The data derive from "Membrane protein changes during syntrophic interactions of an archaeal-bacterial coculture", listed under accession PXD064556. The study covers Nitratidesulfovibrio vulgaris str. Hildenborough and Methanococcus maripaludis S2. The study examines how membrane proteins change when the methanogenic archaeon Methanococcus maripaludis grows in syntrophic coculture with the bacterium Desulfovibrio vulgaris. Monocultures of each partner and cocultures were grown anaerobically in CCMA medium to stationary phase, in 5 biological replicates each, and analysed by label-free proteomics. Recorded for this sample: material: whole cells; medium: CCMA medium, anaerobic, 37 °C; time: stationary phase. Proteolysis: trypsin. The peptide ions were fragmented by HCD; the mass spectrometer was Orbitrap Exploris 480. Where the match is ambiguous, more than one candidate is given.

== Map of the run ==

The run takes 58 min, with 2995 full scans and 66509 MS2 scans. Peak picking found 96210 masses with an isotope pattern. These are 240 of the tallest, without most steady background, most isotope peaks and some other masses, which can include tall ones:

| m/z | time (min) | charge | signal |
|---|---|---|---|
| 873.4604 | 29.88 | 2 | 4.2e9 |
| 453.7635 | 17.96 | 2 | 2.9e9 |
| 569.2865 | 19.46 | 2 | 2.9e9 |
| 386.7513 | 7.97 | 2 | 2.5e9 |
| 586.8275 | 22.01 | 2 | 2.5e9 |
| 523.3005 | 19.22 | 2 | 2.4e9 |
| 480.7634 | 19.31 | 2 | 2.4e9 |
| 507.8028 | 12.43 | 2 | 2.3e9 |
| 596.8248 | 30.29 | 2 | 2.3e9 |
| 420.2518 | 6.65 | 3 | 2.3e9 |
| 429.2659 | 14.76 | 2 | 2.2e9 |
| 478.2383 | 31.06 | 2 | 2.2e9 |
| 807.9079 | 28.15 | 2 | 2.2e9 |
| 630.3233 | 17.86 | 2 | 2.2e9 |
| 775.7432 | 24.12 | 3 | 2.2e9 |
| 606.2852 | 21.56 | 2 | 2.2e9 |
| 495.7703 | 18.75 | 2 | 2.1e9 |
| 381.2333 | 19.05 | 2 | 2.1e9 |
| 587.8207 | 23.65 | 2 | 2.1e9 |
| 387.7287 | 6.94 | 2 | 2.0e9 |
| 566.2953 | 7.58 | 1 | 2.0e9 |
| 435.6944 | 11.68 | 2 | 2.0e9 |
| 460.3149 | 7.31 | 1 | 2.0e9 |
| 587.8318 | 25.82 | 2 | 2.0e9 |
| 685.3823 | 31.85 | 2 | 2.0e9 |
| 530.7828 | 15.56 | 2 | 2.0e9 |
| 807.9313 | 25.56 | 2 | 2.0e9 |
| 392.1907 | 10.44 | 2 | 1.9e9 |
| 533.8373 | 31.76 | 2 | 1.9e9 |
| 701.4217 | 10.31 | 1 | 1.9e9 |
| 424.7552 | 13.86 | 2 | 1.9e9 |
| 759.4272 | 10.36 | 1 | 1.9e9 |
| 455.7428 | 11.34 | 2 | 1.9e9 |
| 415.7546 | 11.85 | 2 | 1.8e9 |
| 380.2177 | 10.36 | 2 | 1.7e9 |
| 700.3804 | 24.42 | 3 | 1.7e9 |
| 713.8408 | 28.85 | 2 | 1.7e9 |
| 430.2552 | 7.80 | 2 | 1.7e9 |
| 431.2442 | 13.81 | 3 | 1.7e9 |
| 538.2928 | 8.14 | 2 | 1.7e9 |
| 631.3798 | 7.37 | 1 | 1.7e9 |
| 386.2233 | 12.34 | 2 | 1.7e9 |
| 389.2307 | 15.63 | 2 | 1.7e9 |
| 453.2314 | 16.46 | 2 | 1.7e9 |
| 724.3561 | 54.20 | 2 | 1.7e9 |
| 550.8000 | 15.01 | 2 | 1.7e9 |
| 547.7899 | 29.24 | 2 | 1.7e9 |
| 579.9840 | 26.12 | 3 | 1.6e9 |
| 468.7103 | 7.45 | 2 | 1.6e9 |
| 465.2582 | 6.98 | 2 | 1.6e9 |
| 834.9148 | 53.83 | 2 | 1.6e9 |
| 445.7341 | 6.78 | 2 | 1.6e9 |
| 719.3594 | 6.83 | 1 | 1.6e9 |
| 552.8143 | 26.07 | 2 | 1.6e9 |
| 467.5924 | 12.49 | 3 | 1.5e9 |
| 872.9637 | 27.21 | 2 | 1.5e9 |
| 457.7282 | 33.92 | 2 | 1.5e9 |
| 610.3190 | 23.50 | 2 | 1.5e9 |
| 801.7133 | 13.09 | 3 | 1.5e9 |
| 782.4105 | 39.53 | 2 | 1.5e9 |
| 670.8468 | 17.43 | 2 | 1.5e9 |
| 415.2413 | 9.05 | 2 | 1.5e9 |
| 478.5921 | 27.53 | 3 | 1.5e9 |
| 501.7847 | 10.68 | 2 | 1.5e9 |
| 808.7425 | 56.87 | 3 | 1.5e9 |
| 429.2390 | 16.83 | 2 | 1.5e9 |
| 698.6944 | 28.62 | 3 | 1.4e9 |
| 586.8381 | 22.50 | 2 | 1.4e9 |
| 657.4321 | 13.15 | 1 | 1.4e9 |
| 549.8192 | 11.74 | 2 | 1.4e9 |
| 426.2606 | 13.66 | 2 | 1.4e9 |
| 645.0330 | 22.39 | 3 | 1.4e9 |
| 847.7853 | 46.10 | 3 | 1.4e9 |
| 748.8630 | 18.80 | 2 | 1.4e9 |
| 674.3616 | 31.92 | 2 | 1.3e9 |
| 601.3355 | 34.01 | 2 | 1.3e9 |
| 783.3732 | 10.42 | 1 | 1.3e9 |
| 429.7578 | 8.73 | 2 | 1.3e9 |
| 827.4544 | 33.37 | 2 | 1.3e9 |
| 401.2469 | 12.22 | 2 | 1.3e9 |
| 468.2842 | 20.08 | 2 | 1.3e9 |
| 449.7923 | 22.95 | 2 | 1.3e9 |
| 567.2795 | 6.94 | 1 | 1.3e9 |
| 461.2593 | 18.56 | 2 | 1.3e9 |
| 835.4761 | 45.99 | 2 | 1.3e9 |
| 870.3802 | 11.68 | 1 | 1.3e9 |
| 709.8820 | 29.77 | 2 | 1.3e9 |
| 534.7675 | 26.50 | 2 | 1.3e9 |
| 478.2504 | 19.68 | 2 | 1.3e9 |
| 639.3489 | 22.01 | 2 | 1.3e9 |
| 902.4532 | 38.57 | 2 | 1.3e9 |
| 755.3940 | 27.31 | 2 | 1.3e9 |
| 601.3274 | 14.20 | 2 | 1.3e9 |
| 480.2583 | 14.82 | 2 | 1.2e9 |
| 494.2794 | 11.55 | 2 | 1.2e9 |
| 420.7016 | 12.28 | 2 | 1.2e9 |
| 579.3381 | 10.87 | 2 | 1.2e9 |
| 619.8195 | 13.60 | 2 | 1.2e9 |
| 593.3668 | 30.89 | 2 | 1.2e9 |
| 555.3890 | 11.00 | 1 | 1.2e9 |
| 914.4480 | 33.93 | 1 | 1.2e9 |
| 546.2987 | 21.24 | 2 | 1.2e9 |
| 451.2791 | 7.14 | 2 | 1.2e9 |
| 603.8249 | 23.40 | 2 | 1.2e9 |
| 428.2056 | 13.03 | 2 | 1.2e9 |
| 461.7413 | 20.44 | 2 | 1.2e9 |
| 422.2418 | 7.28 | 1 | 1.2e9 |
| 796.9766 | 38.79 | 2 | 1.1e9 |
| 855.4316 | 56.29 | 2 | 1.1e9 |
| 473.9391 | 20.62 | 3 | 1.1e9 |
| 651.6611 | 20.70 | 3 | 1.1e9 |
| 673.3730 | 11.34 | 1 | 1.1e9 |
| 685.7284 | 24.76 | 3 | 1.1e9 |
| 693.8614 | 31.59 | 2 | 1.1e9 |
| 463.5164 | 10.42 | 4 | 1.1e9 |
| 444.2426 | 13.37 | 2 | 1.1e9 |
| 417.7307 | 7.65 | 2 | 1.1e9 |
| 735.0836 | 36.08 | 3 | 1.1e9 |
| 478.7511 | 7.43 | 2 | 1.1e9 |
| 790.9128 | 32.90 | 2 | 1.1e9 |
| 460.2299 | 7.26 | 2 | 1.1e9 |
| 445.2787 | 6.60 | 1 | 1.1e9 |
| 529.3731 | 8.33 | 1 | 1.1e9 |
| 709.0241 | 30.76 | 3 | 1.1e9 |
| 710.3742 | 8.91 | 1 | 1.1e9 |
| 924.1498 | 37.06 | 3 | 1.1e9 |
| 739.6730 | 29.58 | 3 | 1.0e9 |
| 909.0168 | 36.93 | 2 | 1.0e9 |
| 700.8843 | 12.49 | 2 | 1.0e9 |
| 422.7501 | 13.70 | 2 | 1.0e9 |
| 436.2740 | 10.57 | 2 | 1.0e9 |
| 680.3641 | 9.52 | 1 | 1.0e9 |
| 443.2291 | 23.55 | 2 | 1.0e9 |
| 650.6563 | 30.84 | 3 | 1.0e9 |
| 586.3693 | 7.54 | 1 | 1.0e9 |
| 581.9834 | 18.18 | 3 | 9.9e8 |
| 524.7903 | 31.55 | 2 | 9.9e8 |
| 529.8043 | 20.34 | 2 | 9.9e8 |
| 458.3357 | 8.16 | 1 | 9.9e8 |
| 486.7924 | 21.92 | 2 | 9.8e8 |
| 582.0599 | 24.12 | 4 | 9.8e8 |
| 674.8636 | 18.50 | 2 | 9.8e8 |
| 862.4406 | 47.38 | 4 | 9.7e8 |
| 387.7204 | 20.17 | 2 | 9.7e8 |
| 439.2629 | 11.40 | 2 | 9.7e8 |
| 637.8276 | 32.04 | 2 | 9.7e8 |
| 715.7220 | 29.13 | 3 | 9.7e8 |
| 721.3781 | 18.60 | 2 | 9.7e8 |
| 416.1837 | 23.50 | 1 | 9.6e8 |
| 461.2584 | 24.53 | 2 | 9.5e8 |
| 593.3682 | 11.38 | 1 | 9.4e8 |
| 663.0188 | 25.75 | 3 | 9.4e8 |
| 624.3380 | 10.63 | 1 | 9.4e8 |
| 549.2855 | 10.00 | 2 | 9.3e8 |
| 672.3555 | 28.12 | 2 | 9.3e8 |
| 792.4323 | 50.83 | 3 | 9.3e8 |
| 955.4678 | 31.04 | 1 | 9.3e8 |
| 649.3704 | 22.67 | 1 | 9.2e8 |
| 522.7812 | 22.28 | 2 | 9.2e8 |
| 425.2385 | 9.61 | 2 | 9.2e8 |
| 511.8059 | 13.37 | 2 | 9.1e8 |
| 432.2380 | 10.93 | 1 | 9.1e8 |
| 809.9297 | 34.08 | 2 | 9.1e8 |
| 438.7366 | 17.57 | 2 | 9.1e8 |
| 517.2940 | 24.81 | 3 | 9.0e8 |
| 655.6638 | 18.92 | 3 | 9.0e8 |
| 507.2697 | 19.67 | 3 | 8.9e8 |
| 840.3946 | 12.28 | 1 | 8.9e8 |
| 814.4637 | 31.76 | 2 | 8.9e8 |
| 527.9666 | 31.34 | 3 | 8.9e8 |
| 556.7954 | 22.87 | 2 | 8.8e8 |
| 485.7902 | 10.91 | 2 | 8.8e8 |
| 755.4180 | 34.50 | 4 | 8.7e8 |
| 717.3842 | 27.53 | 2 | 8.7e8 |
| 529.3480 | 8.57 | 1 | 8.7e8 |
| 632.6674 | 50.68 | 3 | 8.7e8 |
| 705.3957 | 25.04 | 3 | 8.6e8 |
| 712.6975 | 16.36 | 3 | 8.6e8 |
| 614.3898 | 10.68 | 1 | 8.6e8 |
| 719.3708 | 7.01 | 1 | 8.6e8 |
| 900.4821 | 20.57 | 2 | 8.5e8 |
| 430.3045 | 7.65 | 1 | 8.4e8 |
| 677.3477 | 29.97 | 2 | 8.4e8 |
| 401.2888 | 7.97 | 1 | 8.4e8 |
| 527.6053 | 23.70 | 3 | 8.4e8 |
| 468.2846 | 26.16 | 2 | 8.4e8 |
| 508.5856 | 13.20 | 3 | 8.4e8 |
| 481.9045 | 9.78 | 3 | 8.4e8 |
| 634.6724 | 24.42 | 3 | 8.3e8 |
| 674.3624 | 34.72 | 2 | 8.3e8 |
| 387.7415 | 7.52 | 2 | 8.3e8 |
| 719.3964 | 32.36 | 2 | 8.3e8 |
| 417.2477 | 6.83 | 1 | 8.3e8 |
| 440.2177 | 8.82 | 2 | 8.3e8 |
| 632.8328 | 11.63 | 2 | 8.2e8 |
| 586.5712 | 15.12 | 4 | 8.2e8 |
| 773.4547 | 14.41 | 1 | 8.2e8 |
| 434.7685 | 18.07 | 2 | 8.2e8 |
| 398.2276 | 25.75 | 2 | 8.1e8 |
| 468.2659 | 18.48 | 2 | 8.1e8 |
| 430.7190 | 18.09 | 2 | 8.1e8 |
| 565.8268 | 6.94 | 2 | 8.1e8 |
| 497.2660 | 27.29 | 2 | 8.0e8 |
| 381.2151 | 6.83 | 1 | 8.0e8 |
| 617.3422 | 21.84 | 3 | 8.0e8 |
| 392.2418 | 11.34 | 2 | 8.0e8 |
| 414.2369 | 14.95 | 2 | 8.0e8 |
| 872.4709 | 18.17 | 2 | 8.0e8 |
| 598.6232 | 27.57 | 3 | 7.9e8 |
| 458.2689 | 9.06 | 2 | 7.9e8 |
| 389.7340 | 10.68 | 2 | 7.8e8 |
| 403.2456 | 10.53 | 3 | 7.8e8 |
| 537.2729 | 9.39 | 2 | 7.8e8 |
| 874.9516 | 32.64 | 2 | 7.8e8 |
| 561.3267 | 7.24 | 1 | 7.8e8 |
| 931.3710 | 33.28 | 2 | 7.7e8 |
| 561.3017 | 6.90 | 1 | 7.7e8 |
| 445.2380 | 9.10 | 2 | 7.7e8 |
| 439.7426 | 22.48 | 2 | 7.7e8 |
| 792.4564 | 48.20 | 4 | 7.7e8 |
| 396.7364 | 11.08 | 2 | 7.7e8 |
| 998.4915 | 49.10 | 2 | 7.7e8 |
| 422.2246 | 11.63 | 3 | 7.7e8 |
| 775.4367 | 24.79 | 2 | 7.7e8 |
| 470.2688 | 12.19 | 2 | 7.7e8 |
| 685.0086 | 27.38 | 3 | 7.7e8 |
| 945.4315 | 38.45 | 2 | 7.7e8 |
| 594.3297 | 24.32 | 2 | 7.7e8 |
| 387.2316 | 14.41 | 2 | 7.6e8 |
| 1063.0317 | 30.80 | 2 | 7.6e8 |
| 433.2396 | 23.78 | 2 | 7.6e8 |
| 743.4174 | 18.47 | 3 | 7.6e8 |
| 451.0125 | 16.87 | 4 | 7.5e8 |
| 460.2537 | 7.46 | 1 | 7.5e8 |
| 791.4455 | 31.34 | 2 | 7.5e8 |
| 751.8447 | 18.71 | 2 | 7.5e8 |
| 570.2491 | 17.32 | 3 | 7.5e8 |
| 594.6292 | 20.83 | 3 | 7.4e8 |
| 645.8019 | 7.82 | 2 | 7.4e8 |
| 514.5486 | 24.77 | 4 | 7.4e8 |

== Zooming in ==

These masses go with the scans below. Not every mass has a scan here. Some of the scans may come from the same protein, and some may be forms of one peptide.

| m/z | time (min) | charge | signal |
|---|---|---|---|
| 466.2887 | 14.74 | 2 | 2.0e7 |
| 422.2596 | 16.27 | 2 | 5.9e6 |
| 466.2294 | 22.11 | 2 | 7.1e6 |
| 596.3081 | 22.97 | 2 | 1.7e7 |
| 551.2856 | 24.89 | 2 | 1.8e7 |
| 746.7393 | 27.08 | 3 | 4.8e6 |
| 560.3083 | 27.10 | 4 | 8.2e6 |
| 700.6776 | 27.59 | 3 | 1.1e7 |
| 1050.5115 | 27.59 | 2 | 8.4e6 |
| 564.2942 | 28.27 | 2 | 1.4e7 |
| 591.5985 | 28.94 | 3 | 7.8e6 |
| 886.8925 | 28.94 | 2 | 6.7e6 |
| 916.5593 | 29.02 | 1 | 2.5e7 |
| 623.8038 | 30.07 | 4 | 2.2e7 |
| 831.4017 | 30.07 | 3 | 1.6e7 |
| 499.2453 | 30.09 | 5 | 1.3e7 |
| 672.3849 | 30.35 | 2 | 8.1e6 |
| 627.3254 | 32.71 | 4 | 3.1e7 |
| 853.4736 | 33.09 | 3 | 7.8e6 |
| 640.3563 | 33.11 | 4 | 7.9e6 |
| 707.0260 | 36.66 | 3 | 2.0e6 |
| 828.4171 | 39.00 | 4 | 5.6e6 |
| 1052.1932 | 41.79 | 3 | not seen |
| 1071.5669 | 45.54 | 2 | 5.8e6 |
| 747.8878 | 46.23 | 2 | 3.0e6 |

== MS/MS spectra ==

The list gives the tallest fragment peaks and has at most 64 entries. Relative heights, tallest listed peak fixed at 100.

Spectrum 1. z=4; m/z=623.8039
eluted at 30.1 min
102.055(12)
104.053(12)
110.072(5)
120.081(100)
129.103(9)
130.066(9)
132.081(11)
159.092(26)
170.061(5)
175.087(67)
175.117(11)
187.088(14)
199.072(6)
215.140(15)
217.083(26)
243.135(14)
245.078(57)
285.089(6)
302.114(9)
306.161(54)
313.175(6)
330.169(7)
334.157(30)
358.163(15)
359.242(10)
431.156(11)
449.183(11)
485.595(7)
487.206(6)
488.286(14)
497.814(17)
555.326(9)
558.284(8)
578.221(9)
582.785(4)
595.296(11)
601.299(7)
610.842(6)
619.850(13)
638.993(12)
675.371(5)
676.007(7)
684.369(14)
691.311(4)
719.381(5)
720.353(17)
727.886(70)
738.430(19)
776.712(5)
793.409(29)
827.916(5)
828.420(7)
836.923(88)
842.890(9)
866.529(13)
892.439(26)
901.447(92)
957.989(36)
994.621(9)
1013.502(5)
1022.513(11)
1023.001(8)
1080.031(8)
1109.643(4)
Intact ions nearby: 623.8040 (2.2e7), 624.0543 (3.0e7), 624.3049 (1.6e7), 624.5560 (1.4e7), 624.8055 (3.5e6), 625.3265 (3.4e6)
Top hit: FWDEIESMSEEDKKIHEAIR
P(correct): 0.99
From: Glutamate synthase large subunit archaeal subunit 1 (MMP0080, Q6M138, Methanococcus maripaludis)
Fragment annotation:
102.06  imm E
104.05  imm M
110.07  imm H
120.08  imm F
159.09  imm W
175.12  y1
199.07  internal ES-18
215.14  internal EI-28
217.08  internal ES
243.14  internal EI
245.08  internal DE
302.11  internal WD
306.16  a2
313.18  y5(2+)
330.17  internal IES
334.16  b2
358.16  internal DEI
359.24  y3
431.16  internal WDE
449.18  b3
485.60  y12(3+)
487.21  internal DEIE
488.29  y4
497.81  y8(2+)
555.33  y9(2+)
558.28  y14(3+)
578.22  b4
601.30  y15(3+)
610.84  y10-18(2+)
619.85  y10(2+)
638.99  y16(3+)
675.37  y11-18(2+)
684.37  y11(2+)
691.31  b5
719.38  y12-17(2+)
720.35  y18(3+)
727.89  y12(2+)
738.43  y6
793.41  y13(2+)
827.92  y14-18(2+)
828.42  y14-18(2+) iso1
836.92  y14(2+)
866.53  y7
892.44  y15-18(2+)
901.45  y15(2+)
957.99  y16(2+)
994.62  y8
1013.50  y17-18(2+)
1022.51  y17(2+)
1080.03  y18(2+)
1109.64  y9

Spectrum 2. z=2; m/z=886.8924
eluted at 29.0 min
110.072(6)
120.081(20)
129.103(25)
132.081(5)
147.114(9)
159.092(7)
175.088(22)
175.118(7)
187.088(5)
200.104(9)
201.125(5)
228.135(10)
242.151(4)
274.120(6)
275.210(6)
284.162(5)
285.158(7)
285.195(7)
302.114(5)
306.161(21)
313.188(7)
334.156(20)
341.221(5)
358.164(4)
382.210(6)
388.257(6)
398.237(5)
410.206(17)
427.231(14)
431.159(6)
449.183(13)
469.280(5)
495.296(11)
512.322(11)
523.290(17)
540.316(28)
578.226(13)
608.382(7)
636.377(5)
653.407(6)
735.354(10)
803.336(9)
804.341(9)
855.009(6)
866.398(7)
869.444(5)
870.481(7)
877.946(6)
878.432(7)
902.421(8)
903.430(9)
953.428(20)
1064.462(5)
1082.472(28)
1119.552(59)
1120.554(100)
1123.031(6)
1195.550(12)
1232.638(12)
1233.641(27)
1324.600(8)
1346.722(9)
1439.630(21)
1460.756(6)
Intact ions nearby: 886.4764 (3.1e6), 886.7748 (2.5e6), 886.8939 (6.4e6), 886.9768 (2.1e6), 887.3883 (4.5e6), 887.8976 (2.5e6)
Compared with scan 1, the neutral mass is about 719.42 Da lighter. Shared peaks include that scan's b2, b3 and b4. Moved by the same mass: that scan's y7 to 147.11 (y1 here), y8 to 275.21 (y2 here).
Top hit: FWDEIESMSEEDKK
P(correct): 0.99
From: Glutamate synthase large subunit archaeal subunit 1 (MMP0080, Q6M138, Methanococcus maripaludis)
Fragment annotation:
120.08  imm F
129.10  y1-18
147.11  y1
159.09  imm W
275.21  y2
306.16  a2
334.16  b2
358.16  internal DEI
431.16  internal WDE
449.18  b3
578.23  b4
735.35  y6
866.40  y7
953.43  y8
1064.46  y9-18
1082.47  y9
1195.55  y10
1324.60  y11
1439.63  y12

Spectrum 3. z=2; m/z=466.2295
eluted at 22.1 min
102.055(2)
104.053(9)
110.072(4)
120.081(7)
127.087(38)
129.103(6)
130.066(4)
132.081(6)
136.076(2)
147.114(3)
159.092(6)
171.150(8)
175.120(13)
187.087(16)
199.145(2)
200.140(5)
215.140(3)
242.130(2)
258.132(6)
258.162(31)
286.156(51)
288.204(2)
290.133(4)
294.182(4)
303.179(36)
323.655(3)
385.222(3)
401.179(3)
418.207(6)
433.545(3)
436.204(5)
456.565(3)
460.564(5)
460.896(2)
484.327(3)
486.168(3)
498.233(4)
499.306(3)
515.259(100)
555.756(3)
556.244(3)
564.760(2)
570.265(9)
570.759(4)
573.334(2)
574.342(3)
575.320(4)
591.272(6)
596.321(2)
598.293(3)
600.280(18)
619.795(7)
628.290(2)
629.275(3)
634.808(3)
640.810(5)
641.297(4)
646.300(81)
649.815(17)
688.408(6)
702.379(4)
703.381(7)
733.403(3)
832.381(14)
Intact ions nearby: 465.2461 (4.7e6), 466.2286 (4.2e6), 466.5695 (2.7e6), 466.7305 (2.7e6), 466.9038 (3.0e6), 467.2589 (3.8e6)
Top hit: VWMPDAGR
P(correct): 0.99
From: Glutamate synthase large subunit archaeal subunit 1 (MMP0080, Q6M138, Methanococcus maripaludis)
Fragment annotation:
104.05  imm M
159.09  imm W
175.12  y1
258.13  y5(2+)
258.16  a2
286.16  b2
303.18  y3
323.66  y6(2+)
401.18  y4-17
418.21  y4
498.23  y5-17
515.26  y5
628.29  y6-18
629.28  b5
646.30  y6
832.38  y7

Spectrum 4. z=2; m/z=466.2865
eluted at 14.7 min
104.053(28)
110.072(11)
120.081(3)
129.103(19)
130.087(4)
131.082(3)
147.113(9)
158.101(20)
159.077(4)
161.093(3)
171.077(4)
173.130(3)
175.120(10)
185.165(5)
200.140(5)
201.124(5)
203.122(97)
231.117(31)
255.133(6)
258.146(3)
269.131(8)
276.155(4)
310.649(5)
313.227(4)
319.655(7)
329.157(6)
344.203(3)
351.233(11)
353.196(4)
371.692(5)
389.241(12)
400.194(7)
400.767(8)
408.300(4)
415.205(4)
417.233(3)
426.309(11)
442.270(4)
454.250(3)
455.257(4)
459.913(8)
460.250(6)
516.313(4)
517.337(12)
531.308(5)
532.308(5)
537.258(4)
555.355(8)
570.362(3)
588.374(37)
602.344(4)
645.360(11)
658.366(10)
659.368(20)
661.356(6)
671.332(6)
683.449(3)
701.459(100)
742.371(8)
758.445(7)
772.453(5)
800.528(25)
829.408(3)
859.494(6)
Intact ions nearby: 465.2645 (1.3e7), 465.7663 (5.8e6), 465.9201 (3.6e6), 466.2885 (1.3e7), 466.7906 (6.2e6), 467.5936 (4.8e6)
Top hit: MVIAKLEK
P(correct): 0.99
From: Glutamate synthase large subunit archaeal subunit 1 (MMP0080, Q6M138, Methanococcus maripaludis)
Fragment annotation:
104.05  imm M
129.10  y1-18
130.09  y1-17
147.11  y1
200.14  internal AK
203.12  a2
231.12  b2
258.15  y2-18
276.16  y2
313.23  internal IAK
344.20  b3
351.23  y6(2+)
389.24  y3
400.77  y7(2+)
426.31  internal IAKL
442.27  internal AKLE
517.34  y4
570.36  y5-18
588.37  y5
683.45  y6-18
701.46  y6
800.53  y7
Probable second peptide in the scan: RGDAHTIEVLER, 3+, precursor 465.92. Ions: y1 175.12, b3 329.16, b4 400.19, y4 516.31, b5 537.26, y5 645.36, y6 758.45, y7 859.49

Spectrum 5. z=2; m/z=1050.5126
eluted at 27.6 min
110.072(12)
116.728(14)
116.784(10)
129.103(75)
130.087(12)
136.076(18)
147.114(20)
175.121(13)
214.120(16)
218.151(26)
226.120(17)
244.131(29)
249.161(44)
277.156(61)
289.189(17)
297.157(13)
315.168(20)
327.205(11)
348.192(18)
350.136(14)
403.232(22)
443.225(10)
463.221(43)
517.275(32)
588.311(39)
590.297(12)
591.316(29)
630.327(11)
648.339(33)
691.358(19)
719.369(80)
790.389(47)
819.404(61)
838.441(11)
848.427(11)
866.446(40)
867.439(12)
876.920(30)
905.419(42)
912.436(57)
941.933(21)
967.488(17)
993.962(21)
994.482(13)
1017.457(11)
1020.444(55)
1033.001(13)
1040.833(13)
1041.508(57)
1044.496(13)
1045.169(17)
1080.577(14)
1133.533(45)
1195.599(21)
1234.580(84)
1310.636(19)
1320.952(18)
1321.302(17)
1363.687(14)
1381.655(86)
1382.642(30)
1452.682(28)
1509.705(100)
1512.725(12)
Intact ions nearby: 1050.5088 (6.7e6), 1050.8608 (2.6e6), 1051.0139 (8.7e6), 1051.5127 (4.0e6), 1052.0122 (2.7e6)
Top hit: LYADKGAFTLDDAMANNAAK
P(correct): 0.99
From: MazG family protein (DVU_1186, Q72CU7, Nitratidesulfovibrio vulgaris)
Fragment annotation:
129.10  y1-18
130.09  y1-17
136.08  imm Y
147.11  y1
218.15  y2
244.13  internal DK
249.16  a2
277.16  b2
289.19  y3
315.17  internal ADK
348.19  b3
350.14  internal YAD
403.23  y4
463.22  b4
517.28  y5
588.31  y6
591.32  b5
630.33  b6-18
648.34  b6
719.37  b7
790.39  y8
819.40  y16(2+)
848.43  b8-18
866.45  b8
876.92  y17(2+)
905.42  y9
912.44  y18(2+)
941.93  b18(2+)
967.49  b9
993.96  y19(2+)
1020.44  y10
1041.51  p-18(2+)
1080.58  b10
1133.53  y11
1195.60  b11
1234.58  y12
1310.64  b12
1381.66  b13
1452.68  y14
1509.71  y15
1512.73  b14

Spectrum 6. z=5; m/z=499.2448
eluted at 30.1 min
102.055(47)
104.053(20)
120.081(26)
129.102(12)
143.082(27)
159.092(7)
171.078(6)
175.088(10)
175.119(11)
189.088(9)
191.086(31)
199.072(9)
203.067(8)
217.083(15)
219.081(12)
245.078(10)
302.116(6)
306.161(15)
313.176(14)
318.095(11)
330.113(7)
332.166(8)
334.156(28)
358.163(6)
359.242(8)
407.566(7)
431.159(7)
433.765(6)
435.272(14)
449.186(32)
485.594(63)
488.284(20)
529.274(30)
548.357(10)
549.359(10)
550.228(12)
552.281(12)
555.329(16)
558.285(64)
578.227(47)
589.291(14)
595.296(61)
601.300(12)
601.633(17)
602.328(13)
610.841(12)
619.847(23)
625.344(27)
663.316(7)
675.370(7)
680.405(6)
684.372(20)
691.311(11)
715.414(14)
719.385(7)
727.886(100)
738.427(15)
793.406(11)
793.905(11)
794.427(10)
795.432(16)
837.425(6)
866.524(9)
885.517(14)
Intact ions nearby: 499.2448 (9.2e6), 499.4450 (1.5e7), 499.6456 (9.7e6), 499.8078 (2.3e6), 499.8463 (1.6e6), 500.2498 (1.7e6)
The same neutral mass as scan 1, at another charge and at about the same time. Shared peaks include that scan's y9(2+), y10(2+), y11(2+), y12(2+), y12(3+), y13(2+), y14(3+) and y15(3+).
Top hit: FWDEIESMSEEDKKIHEAIR
P(correct): 0.99
From: Glutamate synthase large subunit archaeal subunit 1 (MMP0080, Q6M138, Methanococcus maripaludis)
Fragment annotation:
102.06  imm E
104.05  imm M
120.08  imm F
159.09  imm W
175.12  y1
189.09  internal ES-28
191.09  internal SM-28
199.07  internal ES-18
217.08  internal ES
219.08  internal SM
245.08  internal DE
302.12  internal WD
306.16  a2
313.18  y5(2+)
334.16  b2
358.16  internal DEI
359.24  y3
431.16  internal WDE
433.77  y7(2+)
449.19  b3
485.59  y12(3+)
488.28  y4
529.27  y13(3+)
550.23  a4
555.33  y9(2+)
558.29  y14(3+)
578.23  b4
601.30  y15(3+)
601.63  y15(3+) iso1
610.84  y10-18(2+)
619.85  y10(2+)
625.34  y5
663.32  a5
675.37  y11-18(2+)
684.37  y11(2+)
691.31  b5
727.89  y12(2+)
738.43  y6
793.41  y13(2+)
793.91  y13(2+) iso1
866.52  y7
Probable second peptide in the scan: SDDMIIFR, 2+, precursor 498.75. Ions: b2 203.07, b3 318.10, y3 435.27, y4 548.36, y6 794.43

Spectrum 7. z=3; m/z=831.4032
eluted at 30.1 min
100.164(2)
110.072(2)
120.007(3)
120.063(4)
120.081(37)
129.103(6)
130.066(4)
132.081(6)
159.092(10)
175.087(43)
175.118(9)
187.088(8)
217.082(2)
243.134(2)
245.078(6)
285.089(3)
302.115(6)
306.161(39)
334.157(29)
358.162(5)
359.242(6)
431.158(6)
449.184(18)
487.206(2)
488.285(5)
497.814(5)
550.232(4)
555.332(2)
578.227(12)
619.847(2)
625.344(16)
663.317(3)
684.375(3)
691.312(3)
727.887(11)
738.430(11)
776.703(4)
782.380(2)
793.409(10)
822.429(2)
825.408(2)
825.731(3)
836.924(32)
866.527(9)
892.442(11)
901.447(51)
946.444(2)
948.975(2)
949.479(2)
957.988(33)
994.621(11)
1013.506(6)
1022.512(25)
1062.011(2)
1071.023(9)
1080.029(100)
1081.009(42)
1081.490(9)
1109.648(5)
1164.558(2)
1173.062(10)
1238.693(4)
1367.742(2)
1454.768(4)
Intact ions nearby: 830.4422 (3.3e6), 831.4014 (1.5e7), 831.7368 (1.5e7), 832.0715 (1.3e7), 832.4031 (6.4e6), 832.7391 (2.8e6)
The same neutral mass as scan 6, in a different charge state and at about the same time. The peaks in common include scan 6's y5, y6, y7, y9(2+), y10(2+), y11(2+), y12(2+) and y13(2+).
Top hit: FWDEIESMSEEDKKIHEAIR
P(correct): 0.99
From: Glutamate synthase large subunit archaeal subunit 1 (MMP0080, Q6M138, Methanococcus maripaludis)
Fragment annotation:
110.07  imm H
120.08  imm F
159.09  imm W
175.12  y1
217.08  internal ES
243.13  internal EI
245.08  internal DE
302.12  internal WD
306.16  a2
334.16  b2
358.16  internal DEI
359.24  y3
431.16  internal WDE
449.18  b3
487.21  internal DEIE
488.29  y4
497.81  y8(2+)
550.23  a4
555.33  y9(2+)
578.23  b4
619.85  y10(2+)
625.34  y5
663.32  a5
684.38  y11(2+)
691.31  b5
727.89  y12(2+)
738.43  y6
782.38  y19(3+)
793.41  y13(2+)
825.73  p-17(3+)
836.92  y14(2+)
866.53  y7
892.44  y15-18(2+)
901.45  y15(2+)
948.98  y16-18(2+)
949.48  y16-17(2+)
957.99  y16(2+)
994.62  y8
1013.51  y17-18(2+)
1022.51  y17(2+)
1071.02  y18-18(2+)
1080.03  y18(2+)
1109.65  y9
1164.56  y19-17(2+)
1173.06  y19(2+)
1238.69  y10
1367.74  y11
1454.77  y12

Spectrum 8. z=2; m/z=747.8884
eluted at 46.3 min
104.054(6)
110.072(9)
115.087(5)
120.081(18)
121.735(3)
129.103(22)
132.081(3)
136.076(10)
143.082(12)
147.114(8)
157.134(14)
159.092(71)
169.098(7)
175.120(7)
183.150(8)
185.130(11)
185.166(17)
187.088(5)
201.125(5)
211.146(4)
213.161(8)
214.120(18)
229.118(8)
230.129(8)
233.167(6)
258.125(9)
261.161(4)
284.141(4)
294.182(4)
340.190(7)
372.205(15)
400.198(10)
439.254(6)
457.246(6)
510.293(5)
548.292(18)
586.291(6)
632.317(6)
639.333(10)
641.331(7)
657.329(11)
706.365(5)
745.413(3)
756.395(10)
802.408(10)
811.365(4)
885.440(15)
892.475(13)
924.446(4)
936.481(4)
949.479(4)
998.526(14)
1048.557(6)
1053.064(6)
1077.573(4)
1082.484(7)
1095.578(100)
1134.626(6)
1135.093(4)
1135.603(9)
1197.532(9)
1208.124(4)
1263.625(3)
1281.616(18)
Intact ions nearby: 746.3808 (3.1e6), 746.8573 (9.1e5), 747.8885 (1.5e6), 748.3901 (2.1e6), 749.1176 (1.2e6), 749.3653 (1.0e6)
Top hit: AAAWPLEVAEYFK
P(correct): 0.99
From: Glutamate synthase large subunit archaeal subunit 1 (MMP0080, Q6M138, Methanococcus maripaludis)
Fragment annotation:
115.09  a2
120.08  imm F
129.10  y1-18
136.08  imm Y
143.08  b2
147.11  y1
159.09  imm W
183.15  internal PL-28
201.13  internal EV-28
211.15  internal PL
214.12  b3
229.12  internal EV
230.13  internal AW-28
258.13  internal AW
284.14  internal WP
294.18  y2
340.19  internal PLE
372.21  a4
400.20  b4
457.25  y3
510.29  internal PLEVA
548.29  y9(2+)
586.29  y4
641.33  y10(2+)
657.33  y5
756.40  y6
885.44  y7
998.53  y8
1077.57  y9-18
1095.58  y9

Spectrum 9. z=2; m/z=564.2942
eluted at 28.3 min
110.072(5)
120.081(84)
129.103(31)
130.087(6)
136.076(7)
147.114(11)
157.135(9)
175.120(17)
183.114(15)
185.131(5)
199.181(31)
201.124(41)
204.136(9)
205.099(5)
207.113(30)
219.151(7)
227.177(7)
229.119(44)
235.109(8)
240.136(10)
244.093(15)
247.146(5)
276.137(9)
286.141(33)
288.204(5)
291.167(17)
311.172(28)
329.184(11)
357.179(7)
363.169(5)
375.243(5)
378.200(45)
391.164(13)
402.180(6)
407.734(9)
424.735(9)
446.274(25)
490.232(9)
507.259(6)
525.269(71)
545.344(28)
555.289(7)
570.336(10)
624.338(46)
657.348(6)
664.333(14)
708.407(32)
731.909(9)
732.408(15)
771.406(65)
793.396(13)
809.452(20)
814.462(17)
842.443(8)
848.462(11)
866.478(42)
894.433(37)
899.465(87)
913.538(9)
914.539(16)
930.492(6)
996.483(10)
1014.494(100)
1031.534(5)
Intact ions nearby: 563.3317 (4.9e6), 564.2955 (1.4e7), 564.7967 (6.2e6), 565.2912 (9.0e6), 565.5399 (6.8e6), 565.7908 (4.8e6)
Top hit: IDGAFVFSSGK
P(correct): 0.99
From: Glutamate synthase large subunit archaeal subunit 1 (MMP0080, Q6M138, Methanococcus maripaludis)
Fragment annotation:
120.08  imm F
129.10  y1-18
130.09  y1-17
147.11  y1
201.12  a2
204.14  y2
207.11  internal FS-28
219.15  internal FV-28
229.12  b2
235.11  internal FS
244.09  internal DGA
247.15  internal FV
276.14  internal GAF
286.14  b3
291.17  y3
329.18  a4
357.18  b4
378.20  y4
391.16  internal DGAF
507.26  y5-18
525.27  y5
555.29  p-18(2+)
624.34  y6
771.41  y7
842.44  y8
899.47  y9
996.48  y10-18
1014.49  y10
Probable second peptide in the scan: GGFGTYVASIR, 2+, precursor 564.30. Ions: y1 175.12, y2 288.20, y4 446.27, y5 545.34, y6 708.41, y7 809.45, y8 866.48

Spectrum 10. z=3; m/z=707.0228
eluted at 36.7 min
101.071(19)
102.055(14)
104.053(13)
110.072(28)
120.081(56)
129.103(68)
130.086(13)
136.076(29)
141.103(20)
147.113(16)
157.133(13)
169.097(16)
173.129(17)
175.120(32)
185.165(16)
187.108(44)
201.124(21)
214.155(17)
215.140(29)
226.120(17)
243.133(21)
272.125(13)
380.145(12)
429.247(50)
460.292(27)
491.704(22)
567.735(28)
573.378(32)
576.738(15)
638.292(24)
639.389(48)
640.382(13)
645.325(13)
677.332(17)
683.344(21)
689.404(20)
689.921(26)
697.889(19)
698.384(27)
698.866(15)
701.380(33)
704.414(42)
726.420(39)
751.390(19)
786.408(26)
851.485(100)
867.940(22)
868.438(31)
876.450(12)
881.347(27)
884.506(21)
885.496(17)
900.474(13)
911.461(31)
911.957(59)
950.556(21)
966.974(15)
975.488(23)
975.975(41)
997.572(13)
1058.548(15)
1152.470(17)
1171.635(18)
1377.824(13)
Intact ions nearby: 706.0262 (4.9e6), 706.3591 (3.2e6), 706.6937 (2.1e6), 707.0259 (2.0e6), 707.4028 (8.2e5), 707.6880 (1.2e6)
Top hit: unidentified

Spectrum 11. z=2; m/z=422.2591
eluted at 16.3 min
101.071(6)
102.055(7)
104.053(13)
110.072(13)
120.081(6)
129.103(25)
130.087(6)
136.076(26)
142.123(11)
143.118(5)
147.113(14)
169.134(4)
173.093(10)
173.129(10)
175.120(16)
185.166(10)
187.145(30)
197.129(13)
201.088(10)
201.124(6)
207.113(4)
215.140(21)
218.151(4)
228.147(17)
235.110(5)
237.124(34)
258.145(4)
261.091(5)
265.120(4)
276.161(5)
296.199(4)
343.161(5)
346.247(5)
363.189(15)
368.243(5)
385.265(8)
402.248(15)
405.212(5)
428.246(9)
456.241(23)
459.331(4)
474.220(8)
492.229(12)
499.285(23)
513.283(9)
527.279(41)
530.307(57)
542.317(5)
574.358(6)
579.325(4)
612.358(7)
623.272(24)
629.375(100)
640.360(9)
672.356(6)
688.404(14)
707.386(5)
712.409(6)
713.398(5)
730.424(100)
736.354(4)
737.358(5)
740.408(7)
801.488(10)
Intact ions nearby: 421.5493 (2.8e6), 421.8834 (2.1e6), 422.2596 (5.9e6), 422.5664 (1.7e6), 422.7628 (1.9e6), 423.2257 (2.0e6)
Top hit: ITVQNLR
P(correct): 0.99
From: Haloacid dehalogenase/epoxide hydrolase:ATPase, E1-E2 type:Heavy metal transport/detoxification protein (MMP1165, Q6LY28, Methanococcus maripaludis)
Fragment annotation:
101.07  imm Q
173.13  internal TV-28
175.12  y1
187.15  a2
197.13  b2-18
201.12  internal TV
215.14  b2
296.20  b3-18
402.25  y3
513.28  y4-17
530.31  y4
629.38  y5
712.41  y6-18
713.40  y6-17
730.42  y6
Probable second peptide in the scan: RAPMAIMESEK, 3+, precursor 421.55. Ions: y1 147.11, b2 228.15, y3 363.19, b4 456.24, y4 492.23, b5 527.28, y5 623.27, b6 640.36, y6 736.35

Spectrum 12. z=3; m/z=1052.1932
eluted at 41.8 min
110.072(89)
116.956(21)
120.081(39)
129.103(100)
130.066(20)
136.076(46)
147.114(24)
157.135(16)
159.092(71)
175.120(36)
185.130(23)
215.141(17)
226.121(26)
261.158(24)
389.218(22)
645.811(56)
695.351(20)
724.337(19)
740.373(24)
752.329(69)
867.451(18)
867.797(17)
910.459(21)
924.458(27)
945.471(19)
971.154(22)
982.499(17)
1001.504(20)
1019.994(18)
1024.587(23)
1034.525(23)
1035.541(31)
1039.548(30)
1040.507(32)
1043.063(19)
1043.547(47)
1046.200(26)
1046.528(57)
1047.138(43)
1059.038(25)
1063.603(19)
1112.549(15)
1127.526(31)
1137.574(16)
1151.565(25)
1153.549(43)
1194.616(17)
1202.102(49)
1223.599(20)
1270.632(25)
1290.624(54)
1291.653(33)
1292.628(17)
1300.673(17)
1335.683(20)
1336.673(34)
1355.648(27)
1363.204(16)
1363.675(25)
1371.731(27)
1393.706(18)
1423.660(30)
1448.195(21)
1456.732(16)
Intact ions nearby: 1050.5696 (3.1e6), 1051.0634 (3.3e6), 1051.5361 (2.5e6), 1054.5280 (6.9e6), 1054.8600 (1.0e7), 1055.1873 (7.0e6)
Top hit: GWWGGAHPFNLLGWSVVHNGEITSYGANK
P(correct): 0.99
From: Glutamate synthase large subunit archaeal subunit 1 (MMP0080, Q6M138, Methanococcus maripaludis)
Fragment annotation:
110.07  imm H
120.08  imm F
129.10  y1-18
136.08  imm Y
147.11  y1
159.09  imm W
215.14  internal IT
261.16  y2
389.22  y4
645.81  y12(2+)
695.35  y13(2+)
724.34  a7
740.37  y7
752.33  b7
924.46  b17-17(2+)
971.15  y27(3+)
982.50  y9
1001.50  b18(2+)
1046.20  p-18(3+)
1046.53  p-17(3+)
1151.57  b21(2+)
1153.55  y11
1202.10  y22(2+)
1223.60  b11
1270.63  y23(2+)
1290.62  y12
1336.67  b12
1363.20  y26(2+)
1393.71  b13

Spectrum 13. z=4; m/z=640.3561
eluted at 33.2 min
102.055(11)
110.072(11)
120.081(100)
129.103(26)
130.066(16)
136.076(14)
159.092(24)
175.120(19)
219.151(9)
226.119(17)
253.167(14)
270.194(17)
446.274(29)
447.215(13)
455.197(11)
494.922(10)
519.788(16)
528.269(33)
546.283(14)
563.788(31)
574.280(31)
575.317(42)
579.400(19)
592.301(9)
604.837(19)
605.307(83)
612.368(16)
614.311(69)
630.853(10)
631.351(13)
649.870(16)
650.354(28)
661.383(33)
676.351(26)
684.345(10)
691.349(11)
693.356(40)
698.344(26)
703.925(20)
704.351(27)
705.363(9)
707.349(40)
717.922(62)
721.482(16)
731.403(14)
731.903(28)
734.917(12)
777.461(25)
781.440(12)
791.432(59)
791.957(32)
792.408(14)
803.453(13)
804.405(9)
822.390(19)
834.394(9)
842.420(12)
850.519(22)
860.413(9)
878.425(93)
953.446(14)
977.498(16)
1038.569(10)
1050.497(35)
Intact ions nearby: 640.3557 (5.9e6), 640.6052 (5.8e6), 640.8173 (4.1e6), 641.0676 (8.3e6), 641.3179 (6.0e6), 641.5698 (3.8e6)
Top hit: LRPLVAAEKDDLLFVSSEESAIR
P(correct): 0.99
From: Glutamate synthase large subunit archaeal subunit 1 (MMP0080, Q6M138, Methanococcus maripaludis)
Fragment annotation:
102.06  imm E
120.08  imm F
175.12  y1
253.17  b2-17
270.19  b2
446.27  y4
575.32  y5
579.40  b5
604.84  b11(2+)
661.38  b12(2+)
717.92  b13(2+)
721.48  b7
850.52  b8
860.41  y8-18
878.43  y8
977.50  y9

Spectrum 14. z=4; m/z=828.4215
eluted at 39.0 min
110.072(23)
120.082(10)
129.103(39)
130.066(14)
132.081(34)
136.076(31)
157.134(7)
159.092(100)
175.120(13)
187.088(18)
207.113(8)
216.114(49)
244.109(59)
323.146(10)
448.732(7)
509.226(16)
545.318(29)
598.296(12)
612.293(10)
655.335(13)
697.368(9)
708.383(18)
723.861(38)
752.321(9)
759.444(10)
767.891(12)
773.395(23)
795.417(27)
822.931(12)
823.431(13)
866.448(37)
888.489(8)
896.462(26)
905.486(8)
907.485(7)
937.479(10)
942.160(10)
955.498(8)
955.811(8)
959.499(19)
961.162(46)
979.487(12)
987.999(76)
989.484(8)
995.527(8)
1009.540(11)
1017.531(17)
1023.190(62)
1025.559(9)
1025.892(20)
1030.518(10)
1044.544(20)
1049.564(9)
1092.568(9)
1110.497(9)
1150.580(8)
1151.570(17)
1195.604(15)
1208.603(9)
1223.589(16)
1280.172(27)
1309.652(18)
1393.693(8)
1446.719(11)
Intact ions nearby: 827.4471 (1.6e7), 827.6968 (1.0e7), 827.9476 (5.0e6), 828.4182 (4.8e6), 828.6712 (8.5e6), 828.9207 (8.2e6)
Compared with scan 12, the neutral mass is about 156.10 Da heavier. Recurring here: that scan's b7, b11, b13 and b21(2+). Moved by the same mass, divided by the ion's charge: scan 12's y4 to 545.32 (y5 here), y7 to 896.46 (y8 here), y11 to 1309.65 (y12 here), y12 to 1446.72 (y13 here), y12(2+) to 723.86 (y13(2+) here).
Top hit: GWWGGAHPFNLLGWSVVHNGEITSYGANKR
P(correct): 0.99
From: Glutamate synthase large subunit archaeal subunit 1 (MMP0080, Q6M138, Methanococcus maripaludis)
Fragment annotation:
110.07  imm H
120.08  imm F
136.08  imm Y
159.09  imm W
175.12  y1
216.11  a2
244.11  b2
323.15  internal GGAH
448.73  y8(2+)
545.32  y5
612.29  b11(2+)
655.34  y12(2+)
708.38  y6
723.86  y13(2+)
752.32  b7
773.40  y14(2+)
795.42  y7
822.93  y15(2+)
823.43  y15(2+) iso1
866.45  y16(2+)
896.46  y8
942.16  y26(3+)
959.50  y17(2+)
961.16  y27(3+)
979.49  y18-17(2+)
988.00  y18(2+)
1009.54  y9
1023.19  y28(3+)
1044.54  y19(2+)
1092.57  y20-17(2+)
1110.50  b10
1151.57  b21(2+)
1195.60  y11
1223.59  b11
1280.17  y23(2+)
1309.65  y12
1393.69  b13
1446.72  y13

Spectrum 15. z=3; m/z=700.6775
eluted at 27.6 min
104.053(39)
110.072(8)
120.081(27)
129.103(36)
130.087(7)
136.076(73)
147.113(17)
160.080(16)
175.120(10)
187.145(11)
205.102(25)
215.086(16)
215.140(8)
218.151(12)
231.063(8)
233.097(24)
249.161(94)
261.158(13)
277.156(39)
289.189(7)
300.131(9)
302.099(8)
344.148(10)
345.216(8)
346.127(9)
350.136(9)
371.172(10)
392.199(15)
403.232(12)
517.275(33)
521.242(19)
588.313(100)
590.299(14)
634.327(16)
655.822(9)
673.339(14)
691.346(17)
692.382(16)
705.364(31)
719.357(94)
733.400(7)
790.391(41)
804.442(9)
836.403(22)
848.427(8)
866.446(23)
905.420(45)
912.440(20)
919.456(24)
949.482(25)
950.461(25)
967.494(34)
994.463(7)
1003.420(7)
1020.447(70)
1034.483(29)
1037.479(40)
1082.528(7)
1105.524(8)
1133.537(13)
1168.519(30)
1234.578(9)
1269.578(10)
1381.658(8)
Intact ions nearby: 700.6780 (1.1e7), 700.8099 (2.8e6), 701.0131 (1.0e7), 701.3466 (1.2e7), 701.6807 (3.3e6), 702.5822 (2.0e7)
The same neutral mass as scan 5, in a different charge state and at about the same time. Shared peaks include scan 5's y5, y6, y8, y9, y10, y11, y12 and y18(2+).
Top hit: LYADKGAFTLDDAMANNAAK
P(correct): 0.99
From: MazG family protein (DVU_1186, Q72CU7, Nitratidesulfovibrio vulgaris)
Fragment annotation:
104.05  imm M
120.08  imm F
129.10  y1-18
130.09  y1-17
136.08  imm Y
147.11  y1
187.15  internal TL-28
215.14  internal TL
218.15  y2
231.06  internal DD
249.16  a2
277.16  b2
289.19  y3
300.13  internal ANN
302.10  internal DDA
344.15  internal LDD
350.14  internal YAD
371.17  internal ANNA
403.23  y4
517.28  y5
588.31  y6
655.82  b12(2+)
691.35  b13(2+)
719.36  y7
790.39  y8
848.43  b8-18
866.45  b8
905.42  y9
912.44  y18(2+)
949.48  b9-18
950.46  b9-17
967.49  b9
1003.42  y10-17
1020.45  y10
1133.54  y11
1234.58  y12
Probable second peptide in the scan: MTMSNMAIEMGGK, 2+, precursor 700.81. Ions: b2 233.10, y3 261.16, y4 392.20, y5 521.24, y6 634.33, y7 705.36, y8 836.40, y10 1037.48, y11 1168.52, y12 1269.58

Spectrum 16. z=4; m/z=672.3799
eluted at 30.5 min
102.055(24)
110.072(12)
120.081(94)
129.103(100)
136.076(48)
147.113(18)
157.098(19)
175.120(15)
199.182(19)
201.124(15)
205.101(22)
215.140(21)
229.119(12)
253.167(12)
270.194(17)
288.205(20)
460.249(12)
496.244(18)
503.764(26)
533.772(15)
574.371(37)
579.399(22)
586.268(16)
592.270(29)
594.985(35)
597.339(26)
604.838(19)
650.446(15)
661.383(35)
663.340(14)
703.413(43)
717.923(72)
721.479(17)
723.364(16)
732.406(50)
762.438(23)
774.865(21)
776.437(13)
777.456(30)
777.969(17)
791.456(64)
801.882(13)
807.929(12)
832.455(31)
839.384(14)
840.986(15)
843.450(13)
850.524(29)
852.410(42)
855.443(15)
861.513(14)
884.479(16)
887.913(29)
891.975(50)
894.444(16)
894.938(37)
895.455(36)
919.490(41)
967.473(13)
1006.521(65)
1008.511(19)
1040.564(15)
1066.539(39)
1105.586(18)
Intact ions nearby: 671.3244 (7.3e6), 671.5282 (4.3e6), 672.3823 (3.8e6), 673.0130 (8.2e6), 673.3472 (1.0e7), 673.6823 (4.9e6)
Relative to scan 13, the neutral mass is about 128.10 Da heavier. Recurring here: scan 13's b2, b5, b7, b8, b11(2+), b12(2+) and b13(2+). Shifted by that mass: that scan's y4 to 574.37 (y5 here), y5 to 703.41 (y6 here), y8 to 1006.52 (y9 here), y9 to 1105.59 (y10 here).
Top hit: LRPLVAAEKDDLLFVSSEESAIRK
P(correct): 0.99
From: Glutamate synthase large subunit archaeal subunit 1 (MMP0080, Q6M138, Methanococcus maripaludis)
Fragment annotation:
102.06  imm E
120.08  imm F
129.10  y1-18
147.11  y1
175.12  b3-18(2+)
253.17  b2-17
270.19  b2
460.25  y8(2+)
503.76  y9(2+)
574.37  y5
579.40  b5
604.84  b11(2+)
661.38  b12(2+)
703.41  y6
717.92  b13(2+)
721.48  b7
791.46  b14(2+)
832.46  y7
840.99  b15(2+)
850.52  b8
919.49  y8
1006.52  y9
1105.59  y10
Probable second peptide in the scan: IDRFTVYNGVENIDFKS, 3+, precursor 673.01. Ions: b2 229.12, y4 496.24, b6 732.41, y7 852.41, y9 1008.51, b9 1066.54

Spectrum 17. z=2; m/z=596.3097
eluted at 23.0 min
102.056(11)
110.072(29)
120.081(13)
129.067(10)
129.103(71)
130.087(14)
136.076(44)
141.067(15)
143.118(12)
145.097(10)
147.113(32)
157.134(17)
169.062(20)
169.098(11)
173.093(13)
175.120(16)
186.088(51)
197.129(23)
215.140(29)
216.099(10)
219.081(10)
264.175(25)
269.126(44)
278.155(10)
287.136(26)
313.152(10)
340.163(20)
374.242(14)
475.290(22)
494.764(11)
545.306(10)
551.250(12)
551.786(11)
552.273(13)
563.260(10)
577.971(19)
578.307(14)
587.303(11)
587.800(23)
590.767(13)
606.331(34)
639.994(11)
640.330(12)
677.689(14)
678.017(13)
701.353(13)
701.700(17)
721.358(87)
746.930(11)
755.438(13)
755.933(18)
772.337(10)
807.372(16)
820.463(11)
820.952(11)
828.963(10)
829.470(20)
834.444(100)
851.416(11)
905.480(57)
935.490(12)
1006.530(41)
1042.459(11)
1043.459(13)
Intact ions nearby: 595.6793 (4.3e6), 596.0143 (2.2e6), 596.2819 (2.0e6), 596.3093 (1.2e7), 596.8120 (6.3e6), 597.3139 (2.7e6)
Top hit: ANTALDMTNLK
P(correct): 0.99
From: MazG family protein (DVU_1186, Q72CU7, Nitratidesulfovibrio vulgaris)
Fragment annotation:
129.10  y1-18
130.09  y1-17
145.10  internal TA-28
147.11  y1
169.06  b2-17
173.09  internal TA
186.09  b2
216.10  internal NT
269.13  b3-18
287.14  b3
340.16  b4-18
374.24  y3
475.29  y4
494.76  y9-18(2+)
551.79  y10-18(2+)
552.27  y10-17(2+)
587.30  p-18(2+)
587.80  p-17(2+)
606.33  y5
721.36  y6
834.44  y7
905.48  y8
1006.53  y9

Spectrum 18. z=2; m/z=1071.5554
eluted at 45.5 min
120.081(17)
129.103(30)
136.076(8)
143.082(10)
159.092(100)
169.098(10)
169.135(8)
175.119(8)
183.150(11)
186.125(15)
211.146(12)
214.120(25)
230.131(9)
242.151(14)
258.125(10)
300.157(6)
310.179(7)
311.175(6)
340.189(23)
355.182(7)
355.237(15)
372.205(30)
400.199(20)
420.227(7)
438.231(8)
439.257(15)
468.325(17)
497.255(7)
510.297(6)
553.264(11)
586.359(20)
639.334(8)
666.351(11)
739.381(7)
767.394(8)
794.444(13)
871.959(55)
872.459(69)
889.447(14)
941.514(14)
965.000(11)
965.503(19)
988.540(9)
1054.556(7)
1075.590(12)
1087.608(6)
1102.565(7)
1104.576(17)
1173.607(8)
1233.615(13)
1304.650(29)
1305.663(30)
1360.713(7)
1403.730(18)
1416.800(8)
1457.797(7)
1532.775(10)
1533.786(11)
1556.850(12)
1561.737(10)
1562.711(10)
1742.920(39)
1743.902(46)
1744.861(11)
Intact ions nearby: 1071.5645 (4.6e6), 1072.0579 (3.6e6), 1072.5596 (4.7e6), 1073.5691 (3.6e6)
Relative to scan 8, the neutral mass is about 647.33 Da heavier. Recurring here: scan 8's b2, b3 and b4. Moved by the same mass: that scan's y1 to 794.44 (y6 here), y2 to 941.51 (y7 here), y3 to 1104.58 (y8 here), y4 to 1233.62 (y9 here), y5 to 1304.65 (y10 here).
Top hit: AAAWPLEVAEYFKIDQYK
P(correct): 0.99
From: Glutamate synthase large subunit archaeal subunit 1 (MMP0080, Q6M138, Methanococcus maripaludis)
Fragment annotation:
120.08  imm F
129.10  y1-18
136.08  imm Y
143.08  b2
159.09  imm W
183.15  internal PL-28
186.13  a3
211.15  internal PL
214.12  b3
230.13  internal AW-28
258.13  internal AW
300.16  internal EVA
310.18  y2
340.19  internal PLE
372.21  a4
400.20  b4
420.23  y3-18
438.23  y3
439.26  internal PLEV
497.26  b5
510.30  internal PLEVA
553.26  y4
639.33  internal PLEVAE
666.35  y5
739.38  b7
794.44  y6
871.96  y14(2+)
872.46  y14(2+) iso1
941.51  y7
965.00  y15(2+)
965.50  y15(2+) iso1
1104.58  y8
1233.62  y9
1304.65  y10
1305.66  y10 iso1
1403.73  y11
1532.78  y12
1533.79  y12 iso1
1742.92  y14
Probable second peptide in the scan: AAVILISDGEANVGMDPVTAAK, 2+, precursor 1071.57. Ions: b3 242.15, b4 355.24, y6 586.36, y9 889.45, y11 1102.57, y12 1173.61

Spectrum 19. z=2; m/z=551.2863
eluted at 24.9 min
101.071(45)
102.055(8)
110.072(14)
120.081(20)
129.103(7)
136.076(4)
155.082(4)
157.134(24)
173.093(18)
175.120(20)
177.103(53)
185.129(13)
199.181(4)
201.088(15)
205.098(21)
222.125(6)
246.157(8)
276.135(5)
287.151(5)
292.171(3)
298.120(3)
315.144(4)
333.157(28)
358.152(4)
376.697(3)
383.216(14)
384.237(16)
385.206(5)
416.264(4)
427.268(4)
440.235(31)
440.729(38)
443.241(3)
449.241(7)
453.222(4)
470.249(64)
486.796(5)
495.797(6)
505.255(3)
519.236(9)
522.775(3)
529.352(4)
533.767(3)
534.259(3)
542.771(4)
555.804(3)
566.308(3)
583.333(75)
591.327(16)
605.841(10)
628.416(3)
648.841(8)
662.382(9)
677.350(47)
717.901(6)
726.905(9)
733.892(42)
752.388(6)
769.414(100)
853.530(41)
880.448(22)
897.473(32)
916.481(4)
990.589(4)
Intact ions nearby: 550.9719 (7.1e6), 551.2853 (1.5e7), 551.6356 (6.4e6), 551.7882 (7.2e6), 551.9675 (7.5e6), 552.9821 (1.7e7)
Top hit: GFQWLSHAR
P(correct): 0.99
From: Glutamate synthase large subunit archaeal subunit 1 (MMP0080, Q6M138, Methanococcus maripaludis)
Fragment annotation:
101.07  imm Q
110.07  imm H
120.08  imm F
175.12  y1
177.10  a2
205.10  b2
246.16  y2
276.14  internal FQ
292.17  y5(2+)
315.14  b3-18
333.16  b3
376.70  y6-17(2+)
383.22  y3
385.21  y6(2+)
440.24  y7-18(2+)
440.73  y7-17(2+)
449.24  y7(2+)
453.22  y4-17
470.25  y4
519.24  b4
522.78  y8(2+)
542.77  p-17(2+)
566.31  y5-17
583.33  y5
752.39  y6-17
769.41  y6
880.45  y7-17
897.47  y7
Probable second peptide in the scan: AEELGYHPQVILAGR, 3+, precursor 551.63. Ions: b2 201.09, y4 416.26, y5 529.35, y6 628.42, y8 853.53, y9 990.59

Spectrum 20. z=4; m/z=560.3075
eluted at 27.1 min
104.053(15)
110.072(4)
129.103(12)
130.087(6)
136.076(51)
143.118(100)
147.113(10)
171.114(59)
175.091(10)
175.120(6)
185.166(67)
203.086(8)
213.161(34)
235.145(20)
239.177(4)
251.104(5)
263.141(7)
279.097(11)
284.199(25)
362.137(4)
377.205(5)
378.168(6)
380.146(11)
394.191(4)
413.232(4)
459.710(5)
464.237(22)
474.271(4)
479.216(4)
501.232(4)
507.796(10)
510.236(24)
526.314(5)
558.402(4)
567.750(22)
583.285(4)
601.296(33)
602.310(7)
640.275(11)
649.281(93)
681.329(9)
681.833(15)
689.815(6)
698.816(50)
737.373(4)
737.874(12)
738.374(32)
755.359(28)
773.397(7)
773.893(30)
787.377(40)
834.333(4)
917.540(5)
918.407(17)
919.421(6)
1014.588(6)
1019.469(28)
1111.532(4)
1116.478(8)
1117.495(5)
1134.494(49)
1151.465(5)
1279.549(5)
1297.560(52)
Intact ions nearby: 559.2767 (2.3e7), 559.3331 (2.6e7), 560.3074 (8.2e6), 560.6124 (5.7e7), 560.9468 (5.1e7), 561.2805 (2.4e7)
Top hit: YGYILKDEEIPTEEGIIKK
P(correct): 0.90
From: Glutamate synthase large subunit archaeal subunit 1 (MMP0080, Q6M138, Methanococcus maripaludis)
Fragment annotation:
129.10  y1-18
130.09  y1-17
136.08  imm Y
147.11  y1
507.80  y9(2+)
558.40  y5
917.54  y8
1014.59  y9
1111.53  b9

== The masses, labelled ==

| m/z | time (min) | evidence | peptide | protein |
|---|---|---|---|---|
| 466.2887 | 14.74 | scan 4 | MVIAKLEK | Glutamate synthase large subunit archaeal subunit 1 (Q6M138) |
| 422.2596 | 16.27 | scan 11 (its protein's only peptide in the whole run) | ITVQNLR | Haloacid dehalogenase/epoxide hydrolase:ATPase, E1-E2 type:Heavy metal transport/detoxification protein (Q6LY28) (rests on one peptide) |
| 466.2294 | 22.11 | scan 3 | VWMPDAGR | Glutamate synthase large subunit archaeal subunit 1 (Q6M138) |
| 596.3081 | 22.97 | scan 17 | ANTALDMTNLK | MazG family protein (Q72CU7) |
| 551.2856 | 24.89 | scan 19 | GFQWLSHAR | Glutamate synthase large subunit archaeal subunit 1 (Q6M138) |
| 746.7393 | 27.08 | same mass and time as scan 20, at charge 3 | YGYILKDEEIPTEEGIIKK | Glutamate synthase large subunit archaeal subunit 1 (Q6M138) |
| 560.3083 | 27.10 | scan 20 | YGYILKDEEIPTEEGIIKK | Glutamate synthase large subunit archaeal subunit 1 (Q6M138) |
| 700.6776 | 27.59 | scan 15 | LYADKGAFTLDDAMANNAAK | MazG family protein (Q72CU7) |
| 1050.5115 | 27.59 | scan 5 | LYADKGAFTLDDAMANNAAK | MazG family protein (Q72CU7) |
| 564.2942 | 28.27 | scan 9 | IDGAFVFSSGK | Glutamate synthase large subunit archaeal subunit 1 (Q6M138) |
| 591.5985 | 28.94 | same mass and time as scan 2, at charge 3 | FWDEIESMSEEDKK | Glutamate synthase large subunit archaeal subunit 1 (Q6M138) |
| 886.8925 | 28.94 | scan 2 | FWDEIESMSEEDKK | Glutamate synthase large subunit archaeal subunit 1 (Q6M138) |
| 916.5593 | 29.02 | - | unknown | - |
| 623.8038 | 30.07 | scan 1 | FWDEIESMSEEDKKIHEAIR | Glutamate synthase large subunit archaeal subunit 1 (Q6M138) |
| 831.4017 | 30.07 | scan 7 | FWDEIESMSEEDKKIHEAIR | Glutamate synthase large subunit archaeal subunit 1 (Q6M138) |
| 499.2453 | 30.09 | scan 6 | FWDEIESMSEEDKKIHEAIR | Glutamate synthase large subunit archaeal subunit 1 (Q6M138) |
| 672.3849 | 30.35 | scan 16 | LRPLVAAEKDDLLFVSSEESAIRK | Glutamate synthase large subunit archaeal subunit 1 (Q6M138) |
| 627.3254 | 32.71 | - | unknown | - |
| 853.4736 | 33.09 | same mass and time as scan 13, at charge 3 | LRPLVAAEKDDLLFVSSEESAIR | Glutamate synthase large subunit archaeal subunit 1 (Q6M138) |
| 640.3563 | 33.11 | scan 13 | LRPLVAAEKDDLLFVSSEESAIR | Glutamate synthase large subunit archaeal subunit 1 (Q6M138) |
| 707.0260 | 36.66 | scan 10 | unknown | - |
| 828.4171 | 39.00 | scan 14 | GWWGGAHPFNLLGWSVVHNGEITSYGANKR | Glutamate synthase large subunit archaeal subunit 1 (Q6M138) |
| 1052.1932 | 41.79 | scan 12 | GWWGGAHPFNLLGWSVVHNGEITSYGANK | Glutamate synthase large subunit archaeal subunit 1 (Q6M138) |
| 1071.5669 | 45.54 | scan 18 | AAAWPLEVAEYFKIDQYK | Glutamate synthase large subunit archaeal subunit 1 (Q6M138) |
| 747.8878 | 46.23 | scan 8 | AAAWPLEVAEYFK | Glutamate synthase large subunit archaeal subunit 1 (Q6M138) |

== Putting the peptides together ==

- Scans 1, 2, 3, 4, 6, 7, 8, 9, 12, 13, 14, 16, 18, 19 and 20: 13 peptides of Glutamate synthase large subunit archaeal subunit 1 (MMP0080, Q6M138, Methanococcus maripaludis). These scans cover residues 77-95, 129-139, 146-172, 179-208, 252-271, 315-338 and 346-361 of its 363 residues.
- Scans 5, 15 and 17: 2 peptides of MazG family protein (DVU_1186, Q72CU7, Nitratidesulfovibrio vulgaris). These scans cover residues 75-94 and 215-225 of its 267 residues.